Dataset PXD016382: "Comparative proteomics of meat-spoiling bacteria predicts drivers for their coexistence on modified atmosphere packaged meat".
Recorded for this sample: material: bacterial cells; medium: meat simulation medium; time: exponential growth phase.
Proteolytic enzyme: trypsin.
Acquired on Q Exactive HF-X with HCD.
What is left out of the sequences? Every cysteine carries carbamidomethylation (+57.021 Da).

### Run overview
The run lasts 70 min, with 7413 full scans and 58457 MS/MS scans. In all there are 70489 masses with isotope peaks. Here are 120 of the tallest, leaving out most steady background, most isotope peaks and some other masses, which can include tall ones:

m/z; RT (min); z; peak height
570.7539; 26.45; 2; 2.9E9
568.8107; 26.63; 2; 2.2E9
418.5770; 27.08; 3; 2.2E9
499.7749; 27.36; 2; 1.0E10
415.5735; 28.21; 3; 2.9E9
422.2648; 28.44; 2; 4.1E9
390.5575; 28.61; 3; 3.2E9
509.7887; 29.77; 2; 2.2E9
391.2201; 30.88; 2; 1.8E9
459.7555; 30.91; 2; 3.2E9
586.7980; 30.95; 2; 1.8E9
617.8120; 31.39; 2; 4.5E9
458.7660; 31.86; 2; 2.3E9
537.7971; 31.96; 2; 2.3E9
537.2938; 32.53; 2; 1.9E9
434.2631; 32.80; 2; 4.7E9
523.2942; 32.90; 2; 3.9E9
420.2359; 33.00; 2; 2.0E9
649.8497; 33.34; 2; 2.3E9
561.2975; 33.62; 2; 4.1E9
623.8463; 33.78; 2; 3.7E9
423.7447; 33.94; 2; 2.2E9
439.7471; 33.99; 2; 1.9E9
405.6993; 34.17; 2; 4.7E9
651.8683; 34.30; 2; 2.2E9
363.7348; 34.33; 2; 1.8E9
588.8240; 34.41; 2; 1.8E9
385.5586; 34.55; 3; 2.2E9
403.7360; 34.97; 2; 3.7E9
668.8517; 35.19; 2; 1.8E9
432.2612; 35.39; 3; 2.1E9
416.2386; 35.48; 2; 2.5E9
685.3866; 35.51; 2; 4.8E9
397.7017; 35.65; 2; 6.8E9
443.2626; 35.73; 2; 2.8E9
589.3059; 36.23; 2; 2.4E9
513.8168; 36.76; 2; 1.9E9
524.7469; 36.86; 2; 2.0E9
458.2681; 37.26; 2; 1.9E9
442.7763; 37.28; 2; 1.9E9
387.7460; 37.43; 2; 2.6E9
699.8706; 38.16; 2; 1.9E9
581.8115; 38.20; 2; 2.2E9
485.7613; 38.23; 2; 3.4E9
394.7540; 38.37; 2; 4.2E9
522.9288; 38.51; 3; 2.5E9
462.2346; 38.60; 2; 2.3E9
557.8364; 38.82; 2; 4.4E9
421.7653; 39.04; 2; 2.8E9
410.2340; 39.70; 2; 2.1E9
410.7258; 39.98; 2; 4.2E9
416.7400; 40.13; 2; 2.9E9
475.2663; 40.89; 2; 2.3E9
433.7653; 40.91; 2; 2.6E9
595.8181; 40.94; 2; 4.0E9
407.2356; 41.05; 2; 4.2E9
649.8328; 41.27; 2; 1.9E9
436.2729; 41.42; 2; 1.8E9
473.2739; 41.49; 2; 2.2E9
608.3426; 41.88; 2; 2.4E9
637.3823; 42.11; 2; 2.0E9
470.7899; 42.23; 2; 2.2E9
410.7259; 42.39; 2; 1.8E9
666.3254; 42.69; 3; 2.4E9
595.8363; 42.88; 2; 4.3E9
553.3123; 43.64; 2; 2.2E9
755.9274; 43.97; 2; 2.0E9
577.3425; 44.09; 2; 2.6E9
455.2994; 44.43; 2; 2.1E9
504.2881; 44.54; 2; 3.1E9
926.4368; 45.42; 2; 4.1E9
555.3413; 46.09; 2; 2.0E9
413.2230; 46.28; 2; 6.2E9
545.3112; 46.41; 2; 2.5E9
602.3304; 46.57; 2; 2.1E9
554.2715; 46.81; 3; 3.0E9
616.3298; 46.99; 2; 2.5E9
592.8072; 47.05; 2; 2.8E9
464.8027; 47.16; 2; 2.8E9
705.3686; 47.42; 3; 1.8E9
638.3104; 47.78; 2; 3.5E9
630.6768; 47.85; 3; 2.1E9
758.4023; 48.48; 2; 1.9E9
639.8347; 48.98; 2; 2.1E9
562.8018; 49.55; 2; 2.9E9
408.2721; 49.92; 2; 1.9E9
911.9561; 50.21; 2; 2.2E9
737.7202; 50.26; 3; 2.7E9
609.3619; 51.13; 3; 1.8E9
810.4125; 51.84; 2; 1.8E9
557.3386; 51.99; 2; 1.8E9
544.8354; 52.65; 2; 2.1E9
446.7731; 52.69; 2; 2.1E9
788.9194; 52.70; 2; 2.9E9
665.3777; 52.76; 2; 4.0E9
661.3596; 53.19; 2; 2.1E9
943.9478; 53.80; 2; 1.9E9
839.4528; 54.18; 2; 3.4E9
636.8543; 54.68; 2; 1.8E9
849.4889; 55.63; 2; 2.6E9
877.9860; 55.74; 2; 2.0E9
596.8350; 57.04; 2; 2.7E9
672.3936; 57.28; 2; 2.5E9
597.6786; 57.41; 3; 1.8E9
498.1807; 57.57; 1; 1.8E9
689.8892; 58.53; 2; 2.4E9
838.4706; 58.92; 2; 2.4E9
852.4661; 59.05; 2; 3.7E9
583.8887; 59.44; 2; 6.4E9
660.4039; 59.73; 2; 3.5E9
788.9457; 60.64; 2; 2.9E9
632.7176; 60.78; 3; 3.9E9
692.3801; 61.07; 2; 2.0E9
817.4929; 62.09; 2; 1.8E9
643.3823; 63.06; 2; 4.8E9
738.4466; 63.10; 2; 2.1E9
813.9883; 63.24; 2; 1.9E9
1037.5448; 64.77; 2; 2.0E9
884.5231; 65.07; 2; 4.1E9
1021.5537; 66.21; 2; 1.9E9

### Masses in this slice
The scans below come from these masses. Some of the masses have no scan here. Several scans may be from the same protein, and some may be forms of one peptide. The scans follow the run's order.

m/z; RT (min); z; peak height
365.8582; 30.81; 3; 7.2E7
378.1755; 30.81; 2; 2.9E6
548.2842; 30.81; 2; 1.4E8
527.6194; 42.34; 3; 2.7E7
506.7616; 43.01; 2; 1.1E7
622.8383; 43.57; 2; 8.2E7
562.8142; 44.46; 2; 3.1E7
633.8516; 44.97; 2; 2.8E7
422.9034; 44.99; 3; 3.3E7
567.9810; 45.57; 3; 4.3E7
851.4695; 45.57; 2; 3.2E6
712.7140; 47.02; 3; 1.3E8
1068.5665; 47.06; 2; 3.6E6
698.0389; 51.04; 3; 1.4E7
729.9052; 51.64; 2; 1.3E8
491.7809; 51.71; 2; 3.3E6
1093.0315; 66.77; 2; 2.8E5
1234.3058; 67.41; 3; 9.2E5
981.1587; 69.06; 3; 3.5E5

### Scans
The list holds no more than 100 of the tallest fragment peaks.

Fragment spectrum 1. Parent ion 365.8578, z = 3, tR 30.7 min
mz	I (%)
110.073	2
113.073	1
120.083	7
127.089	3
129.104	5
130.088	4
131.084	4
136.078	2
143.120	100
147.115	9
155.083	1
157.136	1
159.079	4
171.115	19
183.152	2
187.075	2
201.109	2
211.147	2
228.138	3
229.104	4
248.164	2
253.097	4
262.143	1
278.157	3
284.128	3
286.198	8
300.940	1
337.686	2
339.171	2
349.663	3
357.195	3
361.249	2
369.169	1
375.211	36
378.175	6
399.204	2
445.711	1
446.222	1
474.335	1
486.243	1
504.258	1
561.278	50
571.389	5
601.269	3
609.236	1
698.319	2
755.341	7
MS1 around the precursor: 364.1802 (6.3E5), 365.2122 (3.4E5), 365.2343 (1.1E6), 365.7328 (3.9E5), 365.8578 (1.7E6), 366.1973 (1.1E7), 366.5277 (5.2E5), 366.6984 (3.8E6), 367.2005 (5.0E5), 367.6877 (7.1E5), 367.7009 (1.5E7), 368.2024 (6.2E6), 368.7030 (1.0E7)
Fragment assignments:
immonium H	110.073
internal GP-CO	127.089
y1-H2O	129.104
y1-NH3	130.088
a2	143.120
y1	147.115
internal GP	155.083
b2	171.115
b3	228.138
internal DH	253.097
y2	262.143
y6++	349.663
y7-H2O++	369.169
y7++	378.175
y3	399.204
y5	601.269
y6	698.319
y7	755.341
Assignment: GLGIGPSDHDK, 0.99
Source protein: ABC transporter ATP-binding protein (ykpA, A0A1D2KY73)

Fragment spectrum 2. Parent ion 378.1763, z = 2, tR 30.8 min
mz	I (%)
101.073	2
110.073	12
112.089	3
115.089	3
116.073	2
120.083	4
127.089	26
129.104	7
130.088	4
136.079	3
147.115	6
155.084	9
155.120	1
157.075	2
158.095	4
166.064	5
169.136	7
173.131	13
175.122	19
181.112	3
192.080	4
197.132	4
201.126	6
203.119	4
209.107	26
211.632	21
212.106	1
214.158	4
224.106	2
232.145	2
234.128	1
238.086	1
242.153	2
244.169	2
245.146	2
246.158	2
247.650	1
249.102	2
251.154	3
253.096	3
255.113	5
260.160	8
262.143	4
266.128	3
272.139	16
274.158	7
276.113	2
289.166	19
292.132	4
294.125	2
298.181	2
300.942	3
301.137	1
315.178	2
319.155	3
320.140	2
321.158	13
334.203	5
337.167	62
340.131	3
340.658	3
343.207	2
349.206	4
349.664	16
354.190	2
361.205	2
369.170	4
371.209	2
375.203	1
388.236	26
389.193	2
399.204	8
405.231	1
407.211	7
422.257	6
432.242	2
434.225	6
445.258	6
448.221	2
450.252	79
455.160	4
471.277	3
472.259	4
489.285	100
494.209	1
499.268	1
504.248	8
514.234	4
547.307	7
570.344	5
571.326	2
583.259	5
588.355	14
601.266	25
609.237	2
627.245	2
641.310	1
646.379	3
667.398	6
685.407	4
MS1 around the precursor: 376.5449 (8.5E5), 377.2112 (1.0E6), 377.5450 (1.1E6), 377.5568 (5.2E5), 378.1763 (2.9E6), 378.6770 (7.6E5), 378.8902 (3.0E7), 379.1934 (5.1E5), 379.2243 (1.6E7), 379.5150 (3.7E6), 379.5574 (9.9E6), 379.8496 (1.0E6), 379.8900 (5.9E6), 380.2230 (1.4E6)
Against scan 1, this peptide measures about 340.21 Da lighter. The two peak together, so the shorter may have broken off the longer in the ion source. Shared peaks include scan 1's y1, y2, y3, y5 and y6++.
Fragment assignments:
immonium H	110.073
a2	127.089
y1-H2O	129.104
y1-NH3	130.088
y1	147.115
b2	155.084
b3-H2O	224.106
y2	262.143
y5-H2O++	292.132
y5++	301.137
y6-H2O++	340.658
y6++	349.664
p-H2O++	369.170
y3	399.204
b5	494.209
y4	514.234
y5-H2O	583.259
y5	601.266
b6	609.237
Assignment: GPSDHDK, 0.95
Source protein: ABC transporter ATP-binding protein (ykpA, A0A1D2KY73)

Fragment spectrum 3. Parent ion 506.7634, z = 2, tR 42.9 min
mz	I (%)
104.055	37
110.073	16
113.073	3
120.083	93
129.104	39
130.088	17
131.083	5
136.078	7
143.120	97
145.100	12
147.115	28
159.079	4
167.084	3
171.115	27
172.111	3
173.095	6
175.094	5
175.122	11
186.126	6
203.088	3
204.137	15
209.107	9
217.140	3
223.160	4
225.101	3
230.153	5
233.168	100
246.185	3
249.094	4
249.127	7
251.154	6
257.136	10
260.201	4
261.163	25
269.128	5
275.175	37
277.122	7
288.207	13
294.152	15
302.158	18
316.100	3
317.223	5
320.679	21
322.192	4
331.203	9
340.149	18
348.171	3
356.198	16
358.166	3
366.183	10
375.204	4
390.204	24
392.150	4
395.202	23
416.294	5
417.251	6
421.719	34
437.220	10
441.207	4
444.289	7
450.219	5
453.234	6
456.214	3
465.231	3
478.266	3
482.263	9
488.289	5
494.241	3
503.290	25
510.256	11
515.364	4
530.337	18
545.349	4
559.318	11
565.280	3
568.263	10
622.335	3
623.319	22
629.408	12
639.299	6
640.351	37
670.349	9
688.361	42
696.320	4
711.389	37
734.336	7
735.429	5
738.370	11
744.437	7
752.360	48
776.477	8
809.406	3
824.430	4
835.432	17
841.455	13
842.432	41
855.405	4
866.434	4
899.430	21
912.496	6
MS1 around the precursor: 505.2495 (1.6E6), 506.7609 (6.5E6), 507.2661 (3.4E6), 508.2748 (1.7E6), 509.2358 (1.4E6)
Fragment assignments:
immonium M	104.055
immonium F	120.083
y1-H2O	129.104
y1-NH3	130.088
y1	147.115
y2-CH4SO	230.153
a2	233.168
b2	261.163
y2	294.152
y3-CH4SO	331.203
internal EDI	358.166
b3	390.204
internal FED	392.150
y3	395.202
y4-CH4SO	444.289
y7++	450.219
y5-CH4SO	559.318
y5	623.319
y6-CH4SO	688.361
y6	752.360
y7-CH4SO	835.432
y7	899.430
Assignment: LFEDITM[+15.9949]K, 0.99
Source protein: ABC transporter ATP-binding protein (ykpA, A0A1D2KY73)

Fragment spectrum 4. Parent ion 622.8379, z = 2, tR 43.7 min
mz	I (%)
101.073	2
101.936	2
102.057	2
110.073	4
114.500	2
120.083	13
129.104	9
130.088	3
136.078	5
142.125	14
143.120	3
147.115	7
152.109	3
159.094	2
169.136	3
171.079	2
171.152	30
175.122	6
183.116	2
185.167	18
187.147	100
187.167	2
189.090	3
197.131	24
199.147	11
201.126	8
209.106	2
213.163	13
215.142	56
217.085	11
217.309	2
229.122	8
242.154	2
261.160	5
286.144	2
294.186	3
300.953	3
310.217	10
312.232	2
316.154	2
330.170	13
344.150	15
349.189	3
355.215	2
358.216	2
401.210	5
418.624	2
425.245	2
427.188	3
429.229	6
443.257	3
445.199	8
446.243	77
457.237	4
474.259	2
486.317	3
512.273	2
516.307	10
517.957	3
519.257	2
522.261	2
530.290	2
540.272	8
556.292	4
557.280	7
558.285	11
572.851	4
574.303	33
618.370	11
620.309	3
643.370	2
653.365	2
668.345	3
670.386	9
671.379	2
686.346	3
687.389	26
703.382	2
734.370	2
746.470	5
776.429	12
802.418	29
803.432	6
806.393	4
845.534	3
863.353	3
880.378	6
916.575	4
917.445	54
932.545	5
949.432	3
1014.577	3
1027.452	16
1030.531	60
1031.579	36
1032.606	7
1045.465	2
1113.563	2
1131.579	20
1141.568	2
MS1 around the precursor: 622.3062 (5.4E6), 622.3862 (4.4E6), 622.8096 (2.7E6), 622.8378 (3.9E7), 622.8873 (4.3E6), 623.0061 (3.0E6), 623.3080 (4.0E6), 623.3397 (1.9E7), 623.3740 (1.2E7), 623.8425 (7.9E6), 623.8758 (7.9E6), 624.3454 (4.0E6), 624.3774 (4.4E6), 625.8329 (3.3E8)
Fragment assignments:
immonium Q	101.073
y1	175.122
a2	187.147
b2-H2O	197.131
internal LD-CO	201.126
b2	215.142
internal LD	229.122
internal IQ	242.154
b3-H2O	310.217
internal LDD	344.150
y3	349.189
b4-H2O	425.245
b4	443.257
internal TLDD	445.199
y4	446.243
internal LDDI	457.237
a5	530.290
b5-H2O	540.272
y5-H2O	556.292
y5-NH3	557.280
b5	558.285
y5	574.303
b6-H2O	653.365
y6	687.389
y7	802.418
y8	917.445
y9	1030.531
y10-H2O	1113.563
y10	1131.579
Assignment: ITLDDIQPSSR, 0.99
Source protein: ABC transporter ATP-binding protein (ykpA, A0A1D2KY73)
Probably co-isolated: TIDAVKPFLNK, charge 2, m/z 623.37; its peaks: y1 147.115, y2 261.160, b3 330.170, b4 401.210, y5 618.370, y6 746.470, y7 845.534, y8 916.575

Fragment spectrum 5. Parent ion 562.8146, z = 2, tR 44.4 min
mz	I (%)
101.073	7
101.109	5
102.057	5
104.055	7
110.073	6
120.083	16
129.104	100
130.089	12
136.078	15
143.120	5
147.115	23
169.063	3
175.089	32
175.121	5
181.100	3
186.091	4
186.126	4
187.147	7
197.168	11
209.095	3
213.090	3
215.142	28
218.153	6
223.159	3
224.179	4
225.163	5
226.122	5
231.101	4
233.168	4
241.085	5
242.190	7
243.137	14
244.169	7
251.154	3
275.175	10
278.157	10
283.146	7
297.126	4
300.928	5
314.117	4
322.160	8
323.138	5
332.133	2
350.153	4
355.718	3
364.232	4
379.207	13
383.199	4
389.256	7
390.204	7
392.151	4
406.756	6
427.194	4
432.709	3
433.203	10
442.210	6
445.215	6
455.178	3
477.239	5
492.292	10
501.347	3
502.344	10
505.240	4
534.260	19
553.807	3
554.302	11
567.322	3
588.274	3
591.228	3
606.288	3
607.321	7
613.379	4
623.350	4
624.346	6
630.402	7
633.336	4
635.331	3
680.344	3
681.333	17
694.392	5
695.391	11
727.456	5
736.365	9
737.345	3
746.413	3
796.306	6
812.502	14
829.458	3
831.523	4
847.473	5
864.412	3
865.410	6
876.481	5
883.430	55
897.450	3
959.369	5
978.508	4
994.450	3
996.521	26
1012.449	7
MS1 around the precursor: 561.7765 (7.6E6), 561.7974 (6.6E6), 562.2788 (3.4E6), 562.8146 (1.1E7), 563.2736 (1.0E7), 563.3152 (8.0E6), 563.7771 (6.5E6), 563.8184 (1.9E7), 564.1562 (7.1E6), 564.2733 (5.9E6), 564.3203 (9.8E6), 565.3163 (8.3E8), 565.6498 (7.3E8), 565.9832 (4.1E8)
Fragment assignments:
a1	101.109
immonium E	102.057
immonium M	104.055
immonium F	120.083
y1-H2O	129.104
y1-NH3	130.089
y1	147.115
b2-H2O	224.179
b2-NH3	225.163
b2	242.190
y2	278.157
y3	379.207
b3	389.256
internal FED	392.151
y4	492.292
internal LFED	505.240
p-H2O++	553.807
p-NH3++	554.302
y5	607.321
b5	633.336
y6	736.365
b6	746.413
b7-H2O	829.458
b7	847.473
y7	883.430
b8	978.508
y8	996.521
Assignment: KLFEDITMK, 0.99
Source protein: ABC transporter ATP-binding protein (ykpA, A0A1D2KY73)

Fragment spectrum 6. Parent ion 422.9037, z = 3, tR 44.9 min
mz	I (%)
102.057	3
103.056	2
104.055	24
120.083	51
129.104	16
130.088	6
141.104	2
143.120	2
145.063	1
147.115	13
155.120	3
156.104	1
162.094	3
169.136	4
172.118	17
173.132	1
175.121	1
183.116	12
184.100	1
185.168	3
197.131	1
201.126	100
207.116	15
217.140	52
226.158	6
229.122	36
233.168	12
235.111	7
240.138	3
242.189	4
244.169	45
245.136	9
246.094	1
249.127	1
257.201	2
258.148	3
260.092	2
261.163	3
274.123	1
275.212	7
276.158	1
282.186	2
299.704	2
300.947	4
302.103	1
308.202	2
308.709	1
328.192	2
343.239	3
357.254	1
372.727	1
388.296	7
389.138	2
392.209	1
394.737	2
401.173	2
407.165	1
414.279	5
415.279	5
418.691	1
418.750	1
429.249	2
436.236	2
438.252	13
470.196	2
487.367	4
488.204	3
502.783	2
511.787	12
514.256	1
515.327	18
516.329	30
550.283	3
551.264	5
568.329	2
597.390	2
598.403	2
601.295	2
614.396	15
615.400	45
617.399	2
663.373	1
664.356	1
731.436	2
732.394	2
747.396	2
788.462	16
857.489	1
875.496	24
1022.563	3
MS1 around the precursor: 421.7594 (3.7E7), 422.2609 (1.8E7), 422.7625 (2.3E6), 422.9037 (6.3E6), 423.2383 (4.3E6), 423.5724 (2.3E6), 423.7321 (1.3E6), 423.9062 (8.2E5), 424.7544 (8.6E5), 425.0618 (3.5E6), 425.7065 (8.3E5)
Fragment assignments:
immonium E	102.057
immonium M	104.055
immonium F	120.083
y1-H2O	129.104
y1-NH3	130.088
y1	147.115
a2	217.140
b2	245.136
y2-H2O	257.201
internal SGD	260.092
y2	275.212
y5-H2O++	299.704
internal GDE	302.103
y5++	308.709
y3	388.296
internal SGDE	389.138
b3	392.209
y7++	394.737
internal GDEV	401.173
internal FSGD	407.165
y8-H2O++	429.249
y8++	438.252
y4	487.367
y9-H2O++	502.783
y9++	511.787
y10++	568.329
y5-H2O	598.403
y6	731.436
y7	788.462
y8-H2O	857.489
y8	875.496
y9	1022.563
Assignment: MLFSGDEVLKK, 0.99
Source protein: ABC transporter ATP-binding protein (ykpA, A0A1D2KY73)

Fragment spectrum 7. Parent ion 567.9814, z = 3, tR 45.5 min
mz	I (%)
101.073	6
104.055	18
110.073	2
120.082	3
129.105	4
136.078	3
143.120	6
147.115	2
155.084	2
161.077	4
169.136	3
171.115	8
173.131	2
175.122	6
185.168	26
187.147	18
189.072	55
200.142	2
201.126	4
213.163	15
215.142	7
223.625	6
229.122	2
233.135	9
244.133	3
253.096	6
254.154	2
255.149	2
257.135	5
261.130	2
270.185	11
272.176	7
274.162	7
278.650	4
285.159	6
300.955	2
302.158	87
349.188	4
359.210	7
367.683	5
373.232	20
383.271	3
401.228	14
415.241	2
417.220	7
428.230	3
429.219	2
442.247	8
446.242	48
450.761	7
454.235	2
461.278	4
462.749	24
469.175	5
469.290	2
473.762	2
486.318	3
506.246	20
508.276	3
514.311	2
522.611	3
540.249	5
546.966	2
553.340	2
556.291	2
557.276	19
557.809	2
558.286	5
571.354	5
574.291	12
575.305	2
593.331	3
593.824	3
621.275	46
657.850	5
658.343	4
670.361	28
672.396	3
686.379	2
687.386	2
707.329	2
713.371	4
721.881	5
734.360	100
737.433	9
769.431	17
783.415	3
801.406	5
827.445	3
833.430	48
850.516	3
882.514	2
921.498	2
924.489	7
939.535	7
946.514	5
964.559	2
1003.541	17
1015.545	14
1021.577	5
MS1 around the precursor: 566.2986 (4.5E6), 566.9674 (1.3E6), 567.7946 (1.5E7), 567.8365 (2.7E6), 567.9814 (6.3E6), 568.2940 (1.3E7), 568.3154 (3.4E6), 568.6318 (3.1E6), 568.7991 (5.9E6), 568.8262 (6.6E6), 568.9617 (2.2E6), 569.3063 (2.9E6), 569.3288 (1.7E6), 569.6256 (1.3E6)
Relative to scan 4, this peptide measures about 457.26 Da heavier. Shared peaks include that scan's y1, y3, y4 and y6. Shifted by that mass: scan 4's b2 to 672.396 (b6 here), b5 to 1015.545 (b9 here).
Fragment assignments:
immonium Q	101.073
y1	175.122
a2	187.147
b2	215.142
y4++	223.625
y5-H2O++	278.650
y3	349.188
y4-H2O	428.230
y4-NH3	429.219
b8-NH3++	442.247
y4	446.242
b8++	450.761
internal DIQP	454.235
b9++	508.276
b5-H2O	553.340
y5-H2O	556.291
y5-NH3	557.276
b5	571.354
y6-NH3	670.361
b6	672.396
y6	687.386
b9	1015.545
Assignment: TLDKITLDDIQPSSR, 0.99
Source protein: ABC transporter ATP-binding protein (ykpA, A0A1D2KY73)
Probably co-isolated: MGLVLDM[+15.9949]SPR, charge 2, m/z 567.80; its peaks: b2 189.072, y2 272.176, b3 302.158, y3 359.210, b4 401.228, y4 506.246, b5 514.311, y5 621.275, y6 734.360, y7 833.430, y8 946.514, y9 1003.541

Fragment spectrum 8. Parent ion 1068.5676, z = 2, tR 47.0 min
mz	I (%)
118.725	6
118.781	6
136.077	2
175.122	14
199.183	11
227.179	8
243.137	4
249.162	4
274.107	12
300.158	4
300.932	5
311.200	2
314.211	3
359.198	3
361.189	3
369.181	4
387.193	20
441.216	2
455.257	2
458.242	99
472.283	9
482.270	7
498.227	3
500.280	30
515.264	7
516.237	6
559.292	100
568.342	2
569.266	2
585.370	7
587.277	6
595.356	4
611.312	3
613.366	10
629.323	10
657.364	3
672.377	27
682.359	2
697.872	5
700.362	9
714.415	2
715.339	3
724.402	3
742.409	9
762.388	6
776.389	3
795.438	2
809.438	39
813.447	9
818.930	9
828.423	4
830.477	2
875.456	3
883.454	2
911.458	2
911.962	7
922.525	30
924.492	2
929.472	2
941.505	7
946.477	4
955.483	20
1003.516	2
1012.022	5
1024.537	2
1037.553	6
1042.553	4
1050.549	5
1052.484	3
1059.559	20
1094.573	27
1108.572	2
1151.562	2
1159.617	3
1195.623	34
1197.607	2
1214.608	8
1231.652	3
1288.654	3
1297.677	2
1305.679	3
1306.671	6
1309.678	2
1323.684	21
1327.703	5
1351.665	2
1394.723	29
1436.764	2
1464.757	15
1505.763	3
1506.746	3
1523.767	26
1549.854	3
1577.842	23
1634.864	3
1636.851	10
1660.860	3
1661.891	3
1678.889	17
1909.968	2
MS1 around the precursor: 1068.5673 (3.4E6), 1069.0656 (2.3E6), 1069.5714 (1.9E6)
Fragment assignments:
y1	175.122
a2	199.183
b2	227.179
internal EI	243.137
internal SGE	274.107
internal GEI	300.158
b3	314.211
y3	361.189
internal LSGE	387.193
y4-NH3	441.216
y4	458.242
a5	472.283
b5-H2O	482.270
b5	500.280
y5	559.292
a6	585.370
b6-H2O	595.356
b6	613.366
y6	672.377
a7	714.415
b7-H2O	724.402
b7	742.409
y14++	762.388
b8-H2O	795.438
y7	809.438
b8	813.447
y15++	818.930
y16++	883.454
y17++	911.962
y8	922.525
b9	941.505
y18-H2O++	946.477
y18++	955.483
y19-NH3++	1003.516
y19++	1012.022
b10-H2O	1024.537
y9	1037.553
b10	1042.553
p-H2O++	1059.559
y10	1094.573
y11	1195.623
b12	1214.608
y12-H2O	1305.679
b13-H2O	1309.678
y12	1323.684
b13	1327.703
y13	1394.723
a14	1436.764
b14	1464.757
y14-H2O	1505.763
y14-NH3	1506.746
y14	1523.767
a15	1549.854
b15	1577.842
y15	1636.851
b16	1678.889
y18	1909.968
Assignment: ILSGEIEAQTGDIHITPGER, 0.99
Source protein: ABC transporter ATP-binding protein (ykpA, A0A1D2KY73)

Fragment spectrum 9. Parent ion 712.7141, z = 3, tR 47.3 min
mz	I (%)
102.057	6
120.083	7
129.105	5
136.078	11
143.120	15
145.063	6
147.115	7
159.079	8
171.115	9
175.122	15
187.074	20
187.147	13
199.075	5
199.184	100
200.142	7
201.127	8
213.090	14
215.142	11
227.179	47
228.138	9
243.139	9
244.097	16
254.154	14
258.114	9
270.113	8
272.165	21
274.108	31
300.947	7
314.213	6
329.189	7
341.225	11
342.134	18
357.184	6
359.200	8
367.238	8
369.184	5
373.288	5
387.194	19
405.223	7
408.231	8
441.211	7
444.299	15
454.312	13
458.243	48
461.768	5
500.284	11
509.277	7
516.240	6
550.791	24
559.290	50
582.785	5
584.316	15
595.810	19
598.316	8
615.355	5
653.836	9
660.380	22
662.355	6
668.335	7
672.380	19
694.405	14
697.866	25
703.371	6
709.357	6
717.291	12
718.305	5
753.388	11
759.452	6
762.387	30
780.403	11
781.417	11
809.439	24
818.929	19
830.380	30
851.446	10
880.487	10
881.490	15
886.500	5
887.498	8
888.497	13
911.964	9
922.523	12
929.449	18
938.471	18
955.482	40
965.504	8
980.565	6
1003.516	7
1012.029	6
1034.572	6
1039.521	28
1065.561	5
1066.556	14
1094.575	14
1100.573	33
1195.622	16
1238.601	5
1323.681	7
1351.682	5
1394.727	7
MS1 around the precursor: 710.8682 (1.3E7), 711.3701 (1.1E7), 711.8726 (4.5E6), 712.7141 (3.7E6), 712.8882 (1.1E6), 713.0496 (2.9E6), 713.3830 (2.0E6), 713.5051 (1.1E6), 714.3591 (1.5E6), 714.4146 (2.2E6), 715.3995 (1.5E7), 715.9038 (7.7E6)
Same neutral mass as scan 8, in a different charge state and at about the same time. Recurring here: that scan's y11, y12, y13, y14++, y15++, y17++, y18++ and y19++.
Fragment assignments:
immonium E	102.057
y1	175.122
a2	199.184
b2	227.179
internal SGE	274.108
b3	314.213
internal LSGE	387.194
y7++	405.223
y4-NH3	441.211
y4	458.243
y8++	461.768
b5	500.284
y5	559.290
y11++	598.316
y12-NH3++	653.836
y6	672.380
y13++	697.866
y14-H2O++	753.388
y14++	762.387
y7	809.439
y15++	818.929
y17++	911.964
y8	922.523
y18++	955.482
y19-NH3++	1003.516
y19++	1012.029
y10	1094.575
y11	1195.622
y12	1323.681
y13	1394.727
Assignment: ILSGEIEAQTGDIHITPGER, 0.99
Source protein: ABC transporter ATP-binding protein (ykpA, A0A1D2KY73)

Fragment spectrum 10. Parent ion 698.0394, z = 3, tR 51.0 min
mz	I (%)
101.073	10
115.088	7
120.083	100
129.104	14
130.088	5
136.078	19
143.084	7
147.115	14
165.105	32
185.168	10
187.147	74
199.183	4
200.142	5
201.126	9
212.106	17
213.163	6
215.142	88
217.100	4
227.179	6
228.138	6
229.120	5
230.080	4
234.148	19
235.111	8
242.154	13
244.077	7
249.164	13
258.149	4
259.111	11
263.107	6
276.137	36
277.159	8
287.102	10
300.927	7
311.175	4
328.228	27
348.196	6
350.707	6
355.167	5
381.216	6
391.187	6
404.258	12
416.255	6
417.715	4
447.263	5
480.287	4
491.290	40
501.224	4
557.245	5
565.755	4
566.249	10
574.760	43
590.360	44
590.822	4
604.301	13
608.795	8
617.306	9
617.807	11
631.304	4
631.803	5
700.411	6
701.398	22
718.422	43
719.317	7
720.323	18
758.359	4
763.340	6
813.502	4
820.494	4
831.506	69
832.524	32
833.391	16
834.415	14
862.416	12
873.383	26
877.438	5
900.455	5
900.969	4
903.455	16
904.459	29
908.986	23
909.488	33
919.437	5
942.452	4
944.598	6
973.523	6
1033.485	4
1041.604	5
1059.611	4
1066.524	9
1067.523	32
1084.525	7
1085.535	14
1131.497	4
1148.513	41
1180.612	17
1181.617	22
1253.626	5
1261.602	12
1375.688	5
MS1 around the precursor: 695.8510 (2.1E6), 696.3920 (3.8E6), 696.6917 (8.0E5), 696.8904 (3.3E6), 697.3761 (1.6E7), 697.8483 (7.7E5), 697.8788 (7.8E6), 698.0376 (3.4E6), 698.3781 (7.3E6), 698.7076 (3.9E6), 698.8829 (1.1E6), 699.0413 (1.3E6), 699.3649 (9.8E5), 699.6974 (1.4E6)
Fragment assignments:
immonium Q	101.073
immonium F	120.083
y1-H2O	129.104
y1-NH3	130.088
y1	147.115
y2	234.148
internal SGL	258.149
b2-NH3	259.111
b2	276.137
internal GND	287.102
y7-H2O++	350.707
y4	404.258
y8++	416.255
y5	491.290
b10-H2O++	565.755
b10-NH3++	566.249
b10++	574.760
y6	590.360
b11++	631.304
b11++ 13C	631.803
y7-H2O	700.411
y7-NH3	701.398
y7	718.422
b6	763.340
y8-H2O	813.502
y8	831.506
b7	862.416
y17++	908.986
y17++ 13C	909.488
b8	919.437
y9	944.598
b9	1033.485
y10-H2O	1041.604
y10	1059.611
b10-NH3	1131.497
b10	1148.513
b11	1261.602
Assignment: FQSDREVGNDILQVSGLSK, 0.99
Source protein: ABC transporter ATP-binding protein (ykpA, A0A1D2KY73)

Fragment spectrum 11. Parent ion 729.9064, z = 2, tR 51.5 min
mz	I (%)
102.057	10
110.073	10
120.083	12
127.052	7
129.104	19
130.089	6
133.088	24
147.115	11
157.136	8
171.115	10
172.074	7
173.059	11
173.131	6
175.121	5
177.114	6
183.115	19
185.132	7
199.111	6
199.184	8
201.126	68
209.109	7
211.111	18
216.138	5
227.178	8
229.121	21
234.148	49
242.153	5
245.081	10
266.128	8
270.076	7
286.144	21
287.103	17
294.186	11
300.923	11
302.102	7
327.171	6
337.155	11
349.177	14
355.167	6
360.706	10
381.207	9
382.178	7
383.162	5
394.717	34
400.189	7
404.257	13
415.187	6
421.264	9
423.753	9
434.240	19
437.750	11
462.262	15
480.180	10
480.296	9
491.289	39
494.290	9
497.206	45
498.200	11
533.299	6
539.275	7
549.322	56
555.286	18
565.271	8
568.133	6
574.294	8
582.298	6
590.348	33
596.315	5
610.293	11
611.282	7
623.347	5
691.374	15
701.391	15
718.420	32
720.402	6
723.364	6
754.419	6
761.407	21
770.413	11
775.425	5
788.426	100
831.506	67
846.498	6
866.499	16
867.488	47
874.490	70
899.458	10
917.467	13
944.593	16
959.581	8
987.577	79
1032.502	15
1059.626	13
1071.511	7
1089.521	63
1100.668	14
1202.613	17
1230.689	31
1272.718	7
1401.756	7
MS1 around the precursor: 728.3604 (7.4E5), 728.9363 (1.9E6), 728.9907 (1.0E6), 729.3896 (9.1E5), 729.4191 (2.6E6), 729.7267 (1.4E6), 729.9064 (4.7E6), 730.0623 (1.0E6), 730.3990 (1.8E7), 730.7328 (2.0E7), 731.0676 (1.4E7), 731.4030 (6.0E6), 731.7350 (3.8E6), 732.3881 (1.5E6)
Compared with scan 10, this peptide measures about 633.30 Da lighter. The peaks in common include scan 10's y1, y2, y4, y5, y7, y8, y9 and y10. Moved by the same mass: scan 10's b7 to 229.121 (b2 here), b8 to 286.144 (b3 here), b9 to 400.189 (b4 here).
Fragment assignments:
a1	102.057
y1-H2O	129.104
y1-NH3	130.089
y1	147.115
a2	201.126
b2-H2O	211.111
y2-H2O	216.138
b2	229.121
y2	234.148
b3	286.144
internal GND	287.103
b4-H2O	382.178
b4-NH3	383.162
b4	400.189
y4	404.257
y5	491.289
b5-H2O	497.206
b6-H2O	610.293
b6-NH3	611.282
y7-NH3	701.391
y7	718.420
y8	831.506
y9	944.593
y10	1059.626
y12	1230.689
Assignment: EVGNDILQVSGLSK, 0.99
Source protein: ABC transporter ATP-binding protein (ykpA, A0A1D2KY73)

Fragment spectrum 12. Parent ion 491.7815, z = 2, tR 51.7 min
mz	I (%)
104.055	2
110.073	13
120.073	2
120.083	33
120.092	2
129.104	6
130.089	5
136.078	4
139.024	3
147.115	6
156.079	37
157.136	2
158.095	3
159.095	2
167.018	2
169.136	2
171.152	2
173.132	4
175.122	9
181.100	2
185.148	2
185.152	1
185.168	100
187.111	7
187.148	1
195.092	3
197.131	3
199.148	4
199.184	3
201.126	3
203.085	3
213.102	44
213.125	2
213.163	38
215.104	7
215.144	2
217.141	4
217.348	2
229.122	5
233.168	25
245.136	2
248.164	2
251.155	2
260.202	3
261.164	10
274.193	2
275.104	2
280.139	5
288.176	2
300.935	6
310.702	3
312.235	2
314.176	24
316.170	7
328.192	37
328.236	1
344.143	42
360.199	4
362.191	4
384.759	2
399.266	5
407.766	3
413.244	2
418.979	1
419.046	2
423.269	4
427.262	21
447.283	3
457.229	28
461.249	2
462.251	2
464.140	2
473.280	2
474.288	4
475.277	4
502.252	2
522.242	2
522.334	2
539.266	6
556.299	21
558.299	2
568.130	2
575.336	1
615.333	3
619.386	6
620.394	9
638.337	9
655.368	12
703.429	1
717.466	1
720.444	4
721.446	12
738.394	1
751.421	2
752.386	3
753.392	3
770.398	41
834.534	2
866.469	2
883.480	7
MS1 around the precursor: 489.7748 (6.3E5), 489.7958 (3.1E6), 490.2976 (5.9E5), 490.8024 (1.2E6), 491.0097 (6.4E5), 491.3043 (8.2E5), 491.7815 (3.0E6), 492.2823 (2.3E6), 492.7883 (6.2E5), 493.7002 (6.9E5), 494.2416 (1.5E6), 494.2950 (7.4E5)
Fragment assignments:
immonium M	104.055
immonium H	110.073
y1	156.079
internal VV-CO	171.152
a2	185.168
internal DV-CO	187.111
y2-H2O	195.092
internal VV	199.148
internal LD-CO	201.126
y2	213.102
b2	213.163
internal DV	215.104
internal IM-CO	217.141
internal LD	229.122
internal IM	245.136
internal VVI	312.235
internal DVV	314.176
b3	328.192
y3	344.143
a4	399.266
b4	427.262
y4	457.229
y5	556.299
y6	655.368
y7-H2O	752.386
y7	770.398
y8	883.480
Assignment: VLDVVIMGH, 0.99
Source protein: ABC transporter ATP-binding protein (ykpA, A0A1D2KY73)

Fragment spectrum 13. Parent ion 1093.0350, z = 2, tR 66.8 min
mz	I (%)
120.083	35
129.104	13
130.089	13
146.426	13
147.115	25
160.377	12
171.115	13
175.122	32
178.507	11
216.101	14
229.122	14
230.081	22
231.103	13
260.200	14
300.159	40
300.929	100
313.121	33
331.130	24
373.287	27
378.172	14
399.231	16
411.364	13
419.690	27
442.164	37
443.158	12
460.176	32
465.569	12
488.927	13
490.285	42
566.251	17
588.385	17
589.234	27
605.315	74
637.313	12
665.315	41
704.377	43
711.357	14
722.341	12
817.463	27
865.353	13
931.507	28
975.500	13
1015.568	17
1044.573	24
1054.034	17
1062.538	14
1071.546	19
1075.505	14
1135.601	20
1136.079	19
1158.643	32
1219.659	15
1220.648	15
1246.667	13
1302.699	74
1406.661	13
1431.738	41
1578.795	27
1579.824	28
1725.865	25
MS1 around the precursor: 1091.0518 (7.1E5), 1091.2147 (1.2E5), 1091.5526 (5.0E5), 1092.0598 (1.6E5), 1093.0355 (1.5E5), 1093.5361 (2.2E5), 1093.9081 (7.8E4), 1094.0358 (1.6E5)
Fragment assignments:
immonium F	120.083
y1	175.122
internal NT	216.101
b2	230.081
internal TE	231.103
b3-H2O	313.121
b3	331.130
internal TEF	378.172
b4-H2O	442.164
b4	460.176
y3	490.285
b5-H2O	589.234
y4	605.315
y5	704.377
y6	817.463
b7-H2O	865.353
y7	931.507
y8	1044.573
y9	1158.643
y11	1302.699
y12	1431.738
y13	1578.795
y14	1725.865
Assignment: DNTEFFEGSNLNLVDW[+15.9949]LR, 0.75
Source protein: ABC transporter ATP-binding protein (ykpA, A0A1D2KY73), if the peptide is right

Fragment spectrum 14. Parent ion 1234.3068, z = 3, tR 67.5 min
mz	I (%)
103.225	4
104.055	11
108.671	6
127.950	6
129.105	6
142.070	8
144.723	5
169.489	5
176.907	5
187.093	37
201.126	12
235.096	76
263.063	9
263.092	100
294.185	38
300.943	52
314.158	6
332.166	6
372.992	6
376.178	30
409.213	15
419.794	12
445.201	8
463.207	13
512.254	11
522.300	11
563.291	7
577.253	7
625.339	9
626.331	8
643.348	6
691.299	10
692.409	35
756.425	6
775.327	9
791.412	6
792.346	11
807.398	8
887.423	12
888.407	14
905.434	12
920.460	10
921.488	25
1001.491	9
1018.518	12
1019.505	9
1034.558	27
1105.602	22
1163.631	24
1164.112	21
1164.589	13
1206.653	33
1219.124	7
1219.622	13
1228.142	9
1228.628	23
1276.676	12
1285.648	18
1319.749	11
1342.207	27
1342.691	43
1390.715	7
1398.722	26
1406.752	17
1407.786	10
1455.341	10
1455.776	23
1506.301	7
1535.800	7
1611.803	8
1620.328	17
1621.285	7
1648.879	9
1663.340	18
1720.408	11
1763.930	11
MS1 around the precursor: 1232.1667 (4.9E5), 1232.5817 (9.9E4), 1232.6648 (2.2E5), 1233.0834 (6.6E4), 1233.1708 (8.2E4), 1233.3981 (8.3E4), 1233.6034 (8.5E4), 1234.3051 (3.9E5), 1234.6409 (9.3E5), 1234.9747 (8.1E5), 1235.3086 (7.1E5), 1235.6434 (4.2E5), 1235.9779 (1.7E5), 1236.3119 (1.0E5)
Fragment assignments:
immonium M	104.055
y1-H2O	129.105
internal LS	201.126
a2	235.096
b2	263.092
y2	294.185
internal MLS-H2O	314.158
internal MLS	332.166
b3	376.178
y3	409.213
b4-H2O	445.201
b4	463.207
y4	522.300
b6	577.253
b7	691.299
y6	692.409
b8-NH3	775.327
b8	792.346
b9-H2O	887.423
b9-NH3	888.407
b9	905.434
y8	921.488
b10-NH3	1001.491
b10	1018.518
y9	1034.558
y10	1105.602
y11	1206.653
y22-H2O++	1219.124
y22-NH3++	1219.622
y22++	1228.142
p-NH3+++	1228.628
y23++	1285.648
y12	1319.749
y24++	1342.207
b26++	1390.715
y25++	1398.722
y13	1406.752
y14	1535.800
y15	1648.879
y16	1763.930
Assignment: MMLSGGNTLILDEPTNHLDLESITALNDGLLDFK, 0.99
Source protein: ABC transporter ATP-binding protein (ykpA, A0A1D2KY73)

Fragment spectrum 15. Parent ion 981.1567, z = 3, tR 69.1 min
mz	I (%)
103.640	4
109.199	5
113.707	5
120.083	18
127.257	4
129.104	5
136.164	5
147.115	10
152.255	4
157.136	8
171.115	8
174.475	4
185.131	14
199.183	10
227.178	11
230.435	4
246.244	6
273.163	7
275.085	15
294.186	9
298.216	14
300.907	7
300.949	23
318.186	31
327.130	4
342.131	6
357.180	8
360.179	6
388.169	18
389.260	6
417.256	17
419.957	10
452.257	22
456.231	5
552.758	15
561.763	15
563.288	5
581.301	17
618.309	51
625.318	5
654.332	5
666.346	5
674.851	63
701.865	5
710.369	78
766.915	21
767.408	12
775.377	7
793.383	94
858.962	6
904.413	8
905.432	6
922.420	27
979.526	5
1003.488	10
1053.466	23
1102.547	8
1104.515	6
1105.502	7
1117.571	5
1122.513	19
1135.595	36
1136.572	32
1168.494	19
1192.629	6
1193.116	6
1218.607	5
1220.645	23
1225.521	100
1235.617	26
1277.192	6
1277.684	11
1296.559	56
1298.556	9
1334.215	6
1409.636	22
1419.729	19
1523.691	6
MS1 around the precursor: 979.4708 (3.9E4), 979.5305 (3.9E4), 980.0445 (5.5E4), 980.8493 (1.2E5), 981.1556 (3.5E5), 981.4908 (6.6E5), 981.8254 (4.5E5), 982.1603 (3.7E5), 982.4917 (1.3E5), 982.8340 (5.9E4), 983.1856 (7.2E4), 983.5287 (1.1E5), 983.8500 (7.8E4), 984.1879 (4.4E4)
Fragment assignments:
immonium F	120.083
y1-H2O	129.104
y1	147.115
internal AL-CO	157.136
b2	171.115
internal AL	185.131
internal LL-CO	199.183
internal LL	227.178
y2	294.186
internal ALL	298.216
b3	318.186
internal EPD	342.131
internal LAGD	357.180
a4	389.260
b4	417.256
y4	452.257
y5-H2O	563.288
y5	581.301
y7-H2O	775.377
y7	793.383
y8-H2O	904.413
y8	922.420
y9	1053.466
b12-H2O	1104.515
b12-NH3	1105.502
b12	1122.513
y10	1168.494
y11	1225.521
b13	1235.617
y12	1296.559
y13	1409.636
b15	1419.729
Assignment: VAFVGNDSSSSALLAILAGDMEPDEGTFK, 0.99
Source protein: ABC transporter ATP-binding protein (ykpA, A0A1D2KY73)

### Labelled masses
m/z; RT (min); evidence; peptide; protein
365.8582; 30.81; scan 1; GLGIGPSDHDK; ykpA
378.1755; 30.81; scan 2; GPSDHDK; ykpA
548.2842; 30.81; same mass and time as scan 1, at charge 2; GLGIGPSDHDK; ykpA
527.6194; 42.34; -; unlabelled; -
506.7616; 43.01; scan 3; LFEDITM[+15.9949]K; ykpA
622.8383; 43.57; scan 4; ITLDDIQPSSR; ykpA
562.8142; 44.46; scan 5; KLFEDITMK; ykpA
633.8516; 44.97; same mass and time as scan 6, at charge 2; MLFSGDEVLKK; ykpA
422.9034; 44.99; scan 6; MLFSGDEVLKK; ykpA
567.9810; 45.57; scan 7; TLDKITLDDIQPSSR; ykpA
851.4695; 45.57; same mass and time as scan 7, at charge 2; TLDKITLDDIQPSSR; ykpA
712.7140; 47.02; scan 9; ILSGEIEAQTGDIHITPGER; ykpA
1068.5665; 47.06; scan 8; ILSGEIEAQTGDIHITPGER; ykpA
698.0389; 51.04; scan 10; FQSDREVGNDILQVSGLSK; ykpA
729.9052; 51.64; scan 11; EVGNDILQVSGLSK; ykpA
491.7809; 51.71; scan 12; VLDVVIMGH; ykpA
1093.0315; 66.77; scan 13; DNTEFFEGSNLNLVDW[+15.9949]LR (uncertain); ykpA, if the peptide is right
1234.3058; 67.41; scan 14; MMLSGGNTLILDEPTNHLDLESITALNDGLLDFK; ykpA
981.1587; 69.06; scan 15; VAFVGNDSSSSALLAILAGDMEPDEGTFK; ykpA

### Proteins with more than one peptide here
- Scans 1, 2, 3, 4, 5, 6, 7, 8, 9, 10, 11, 12, 14 and 15: 13 peptides of ABC transporter ATP-binding protein (ykpA, A0A1D2KY73). These scans cover residues 16-24, 47-66, 82-90, 142-152, 289-303, 310-328, 349-377, 426-436 and 453-486 of its 529 residues. Scan 13 may belong here too.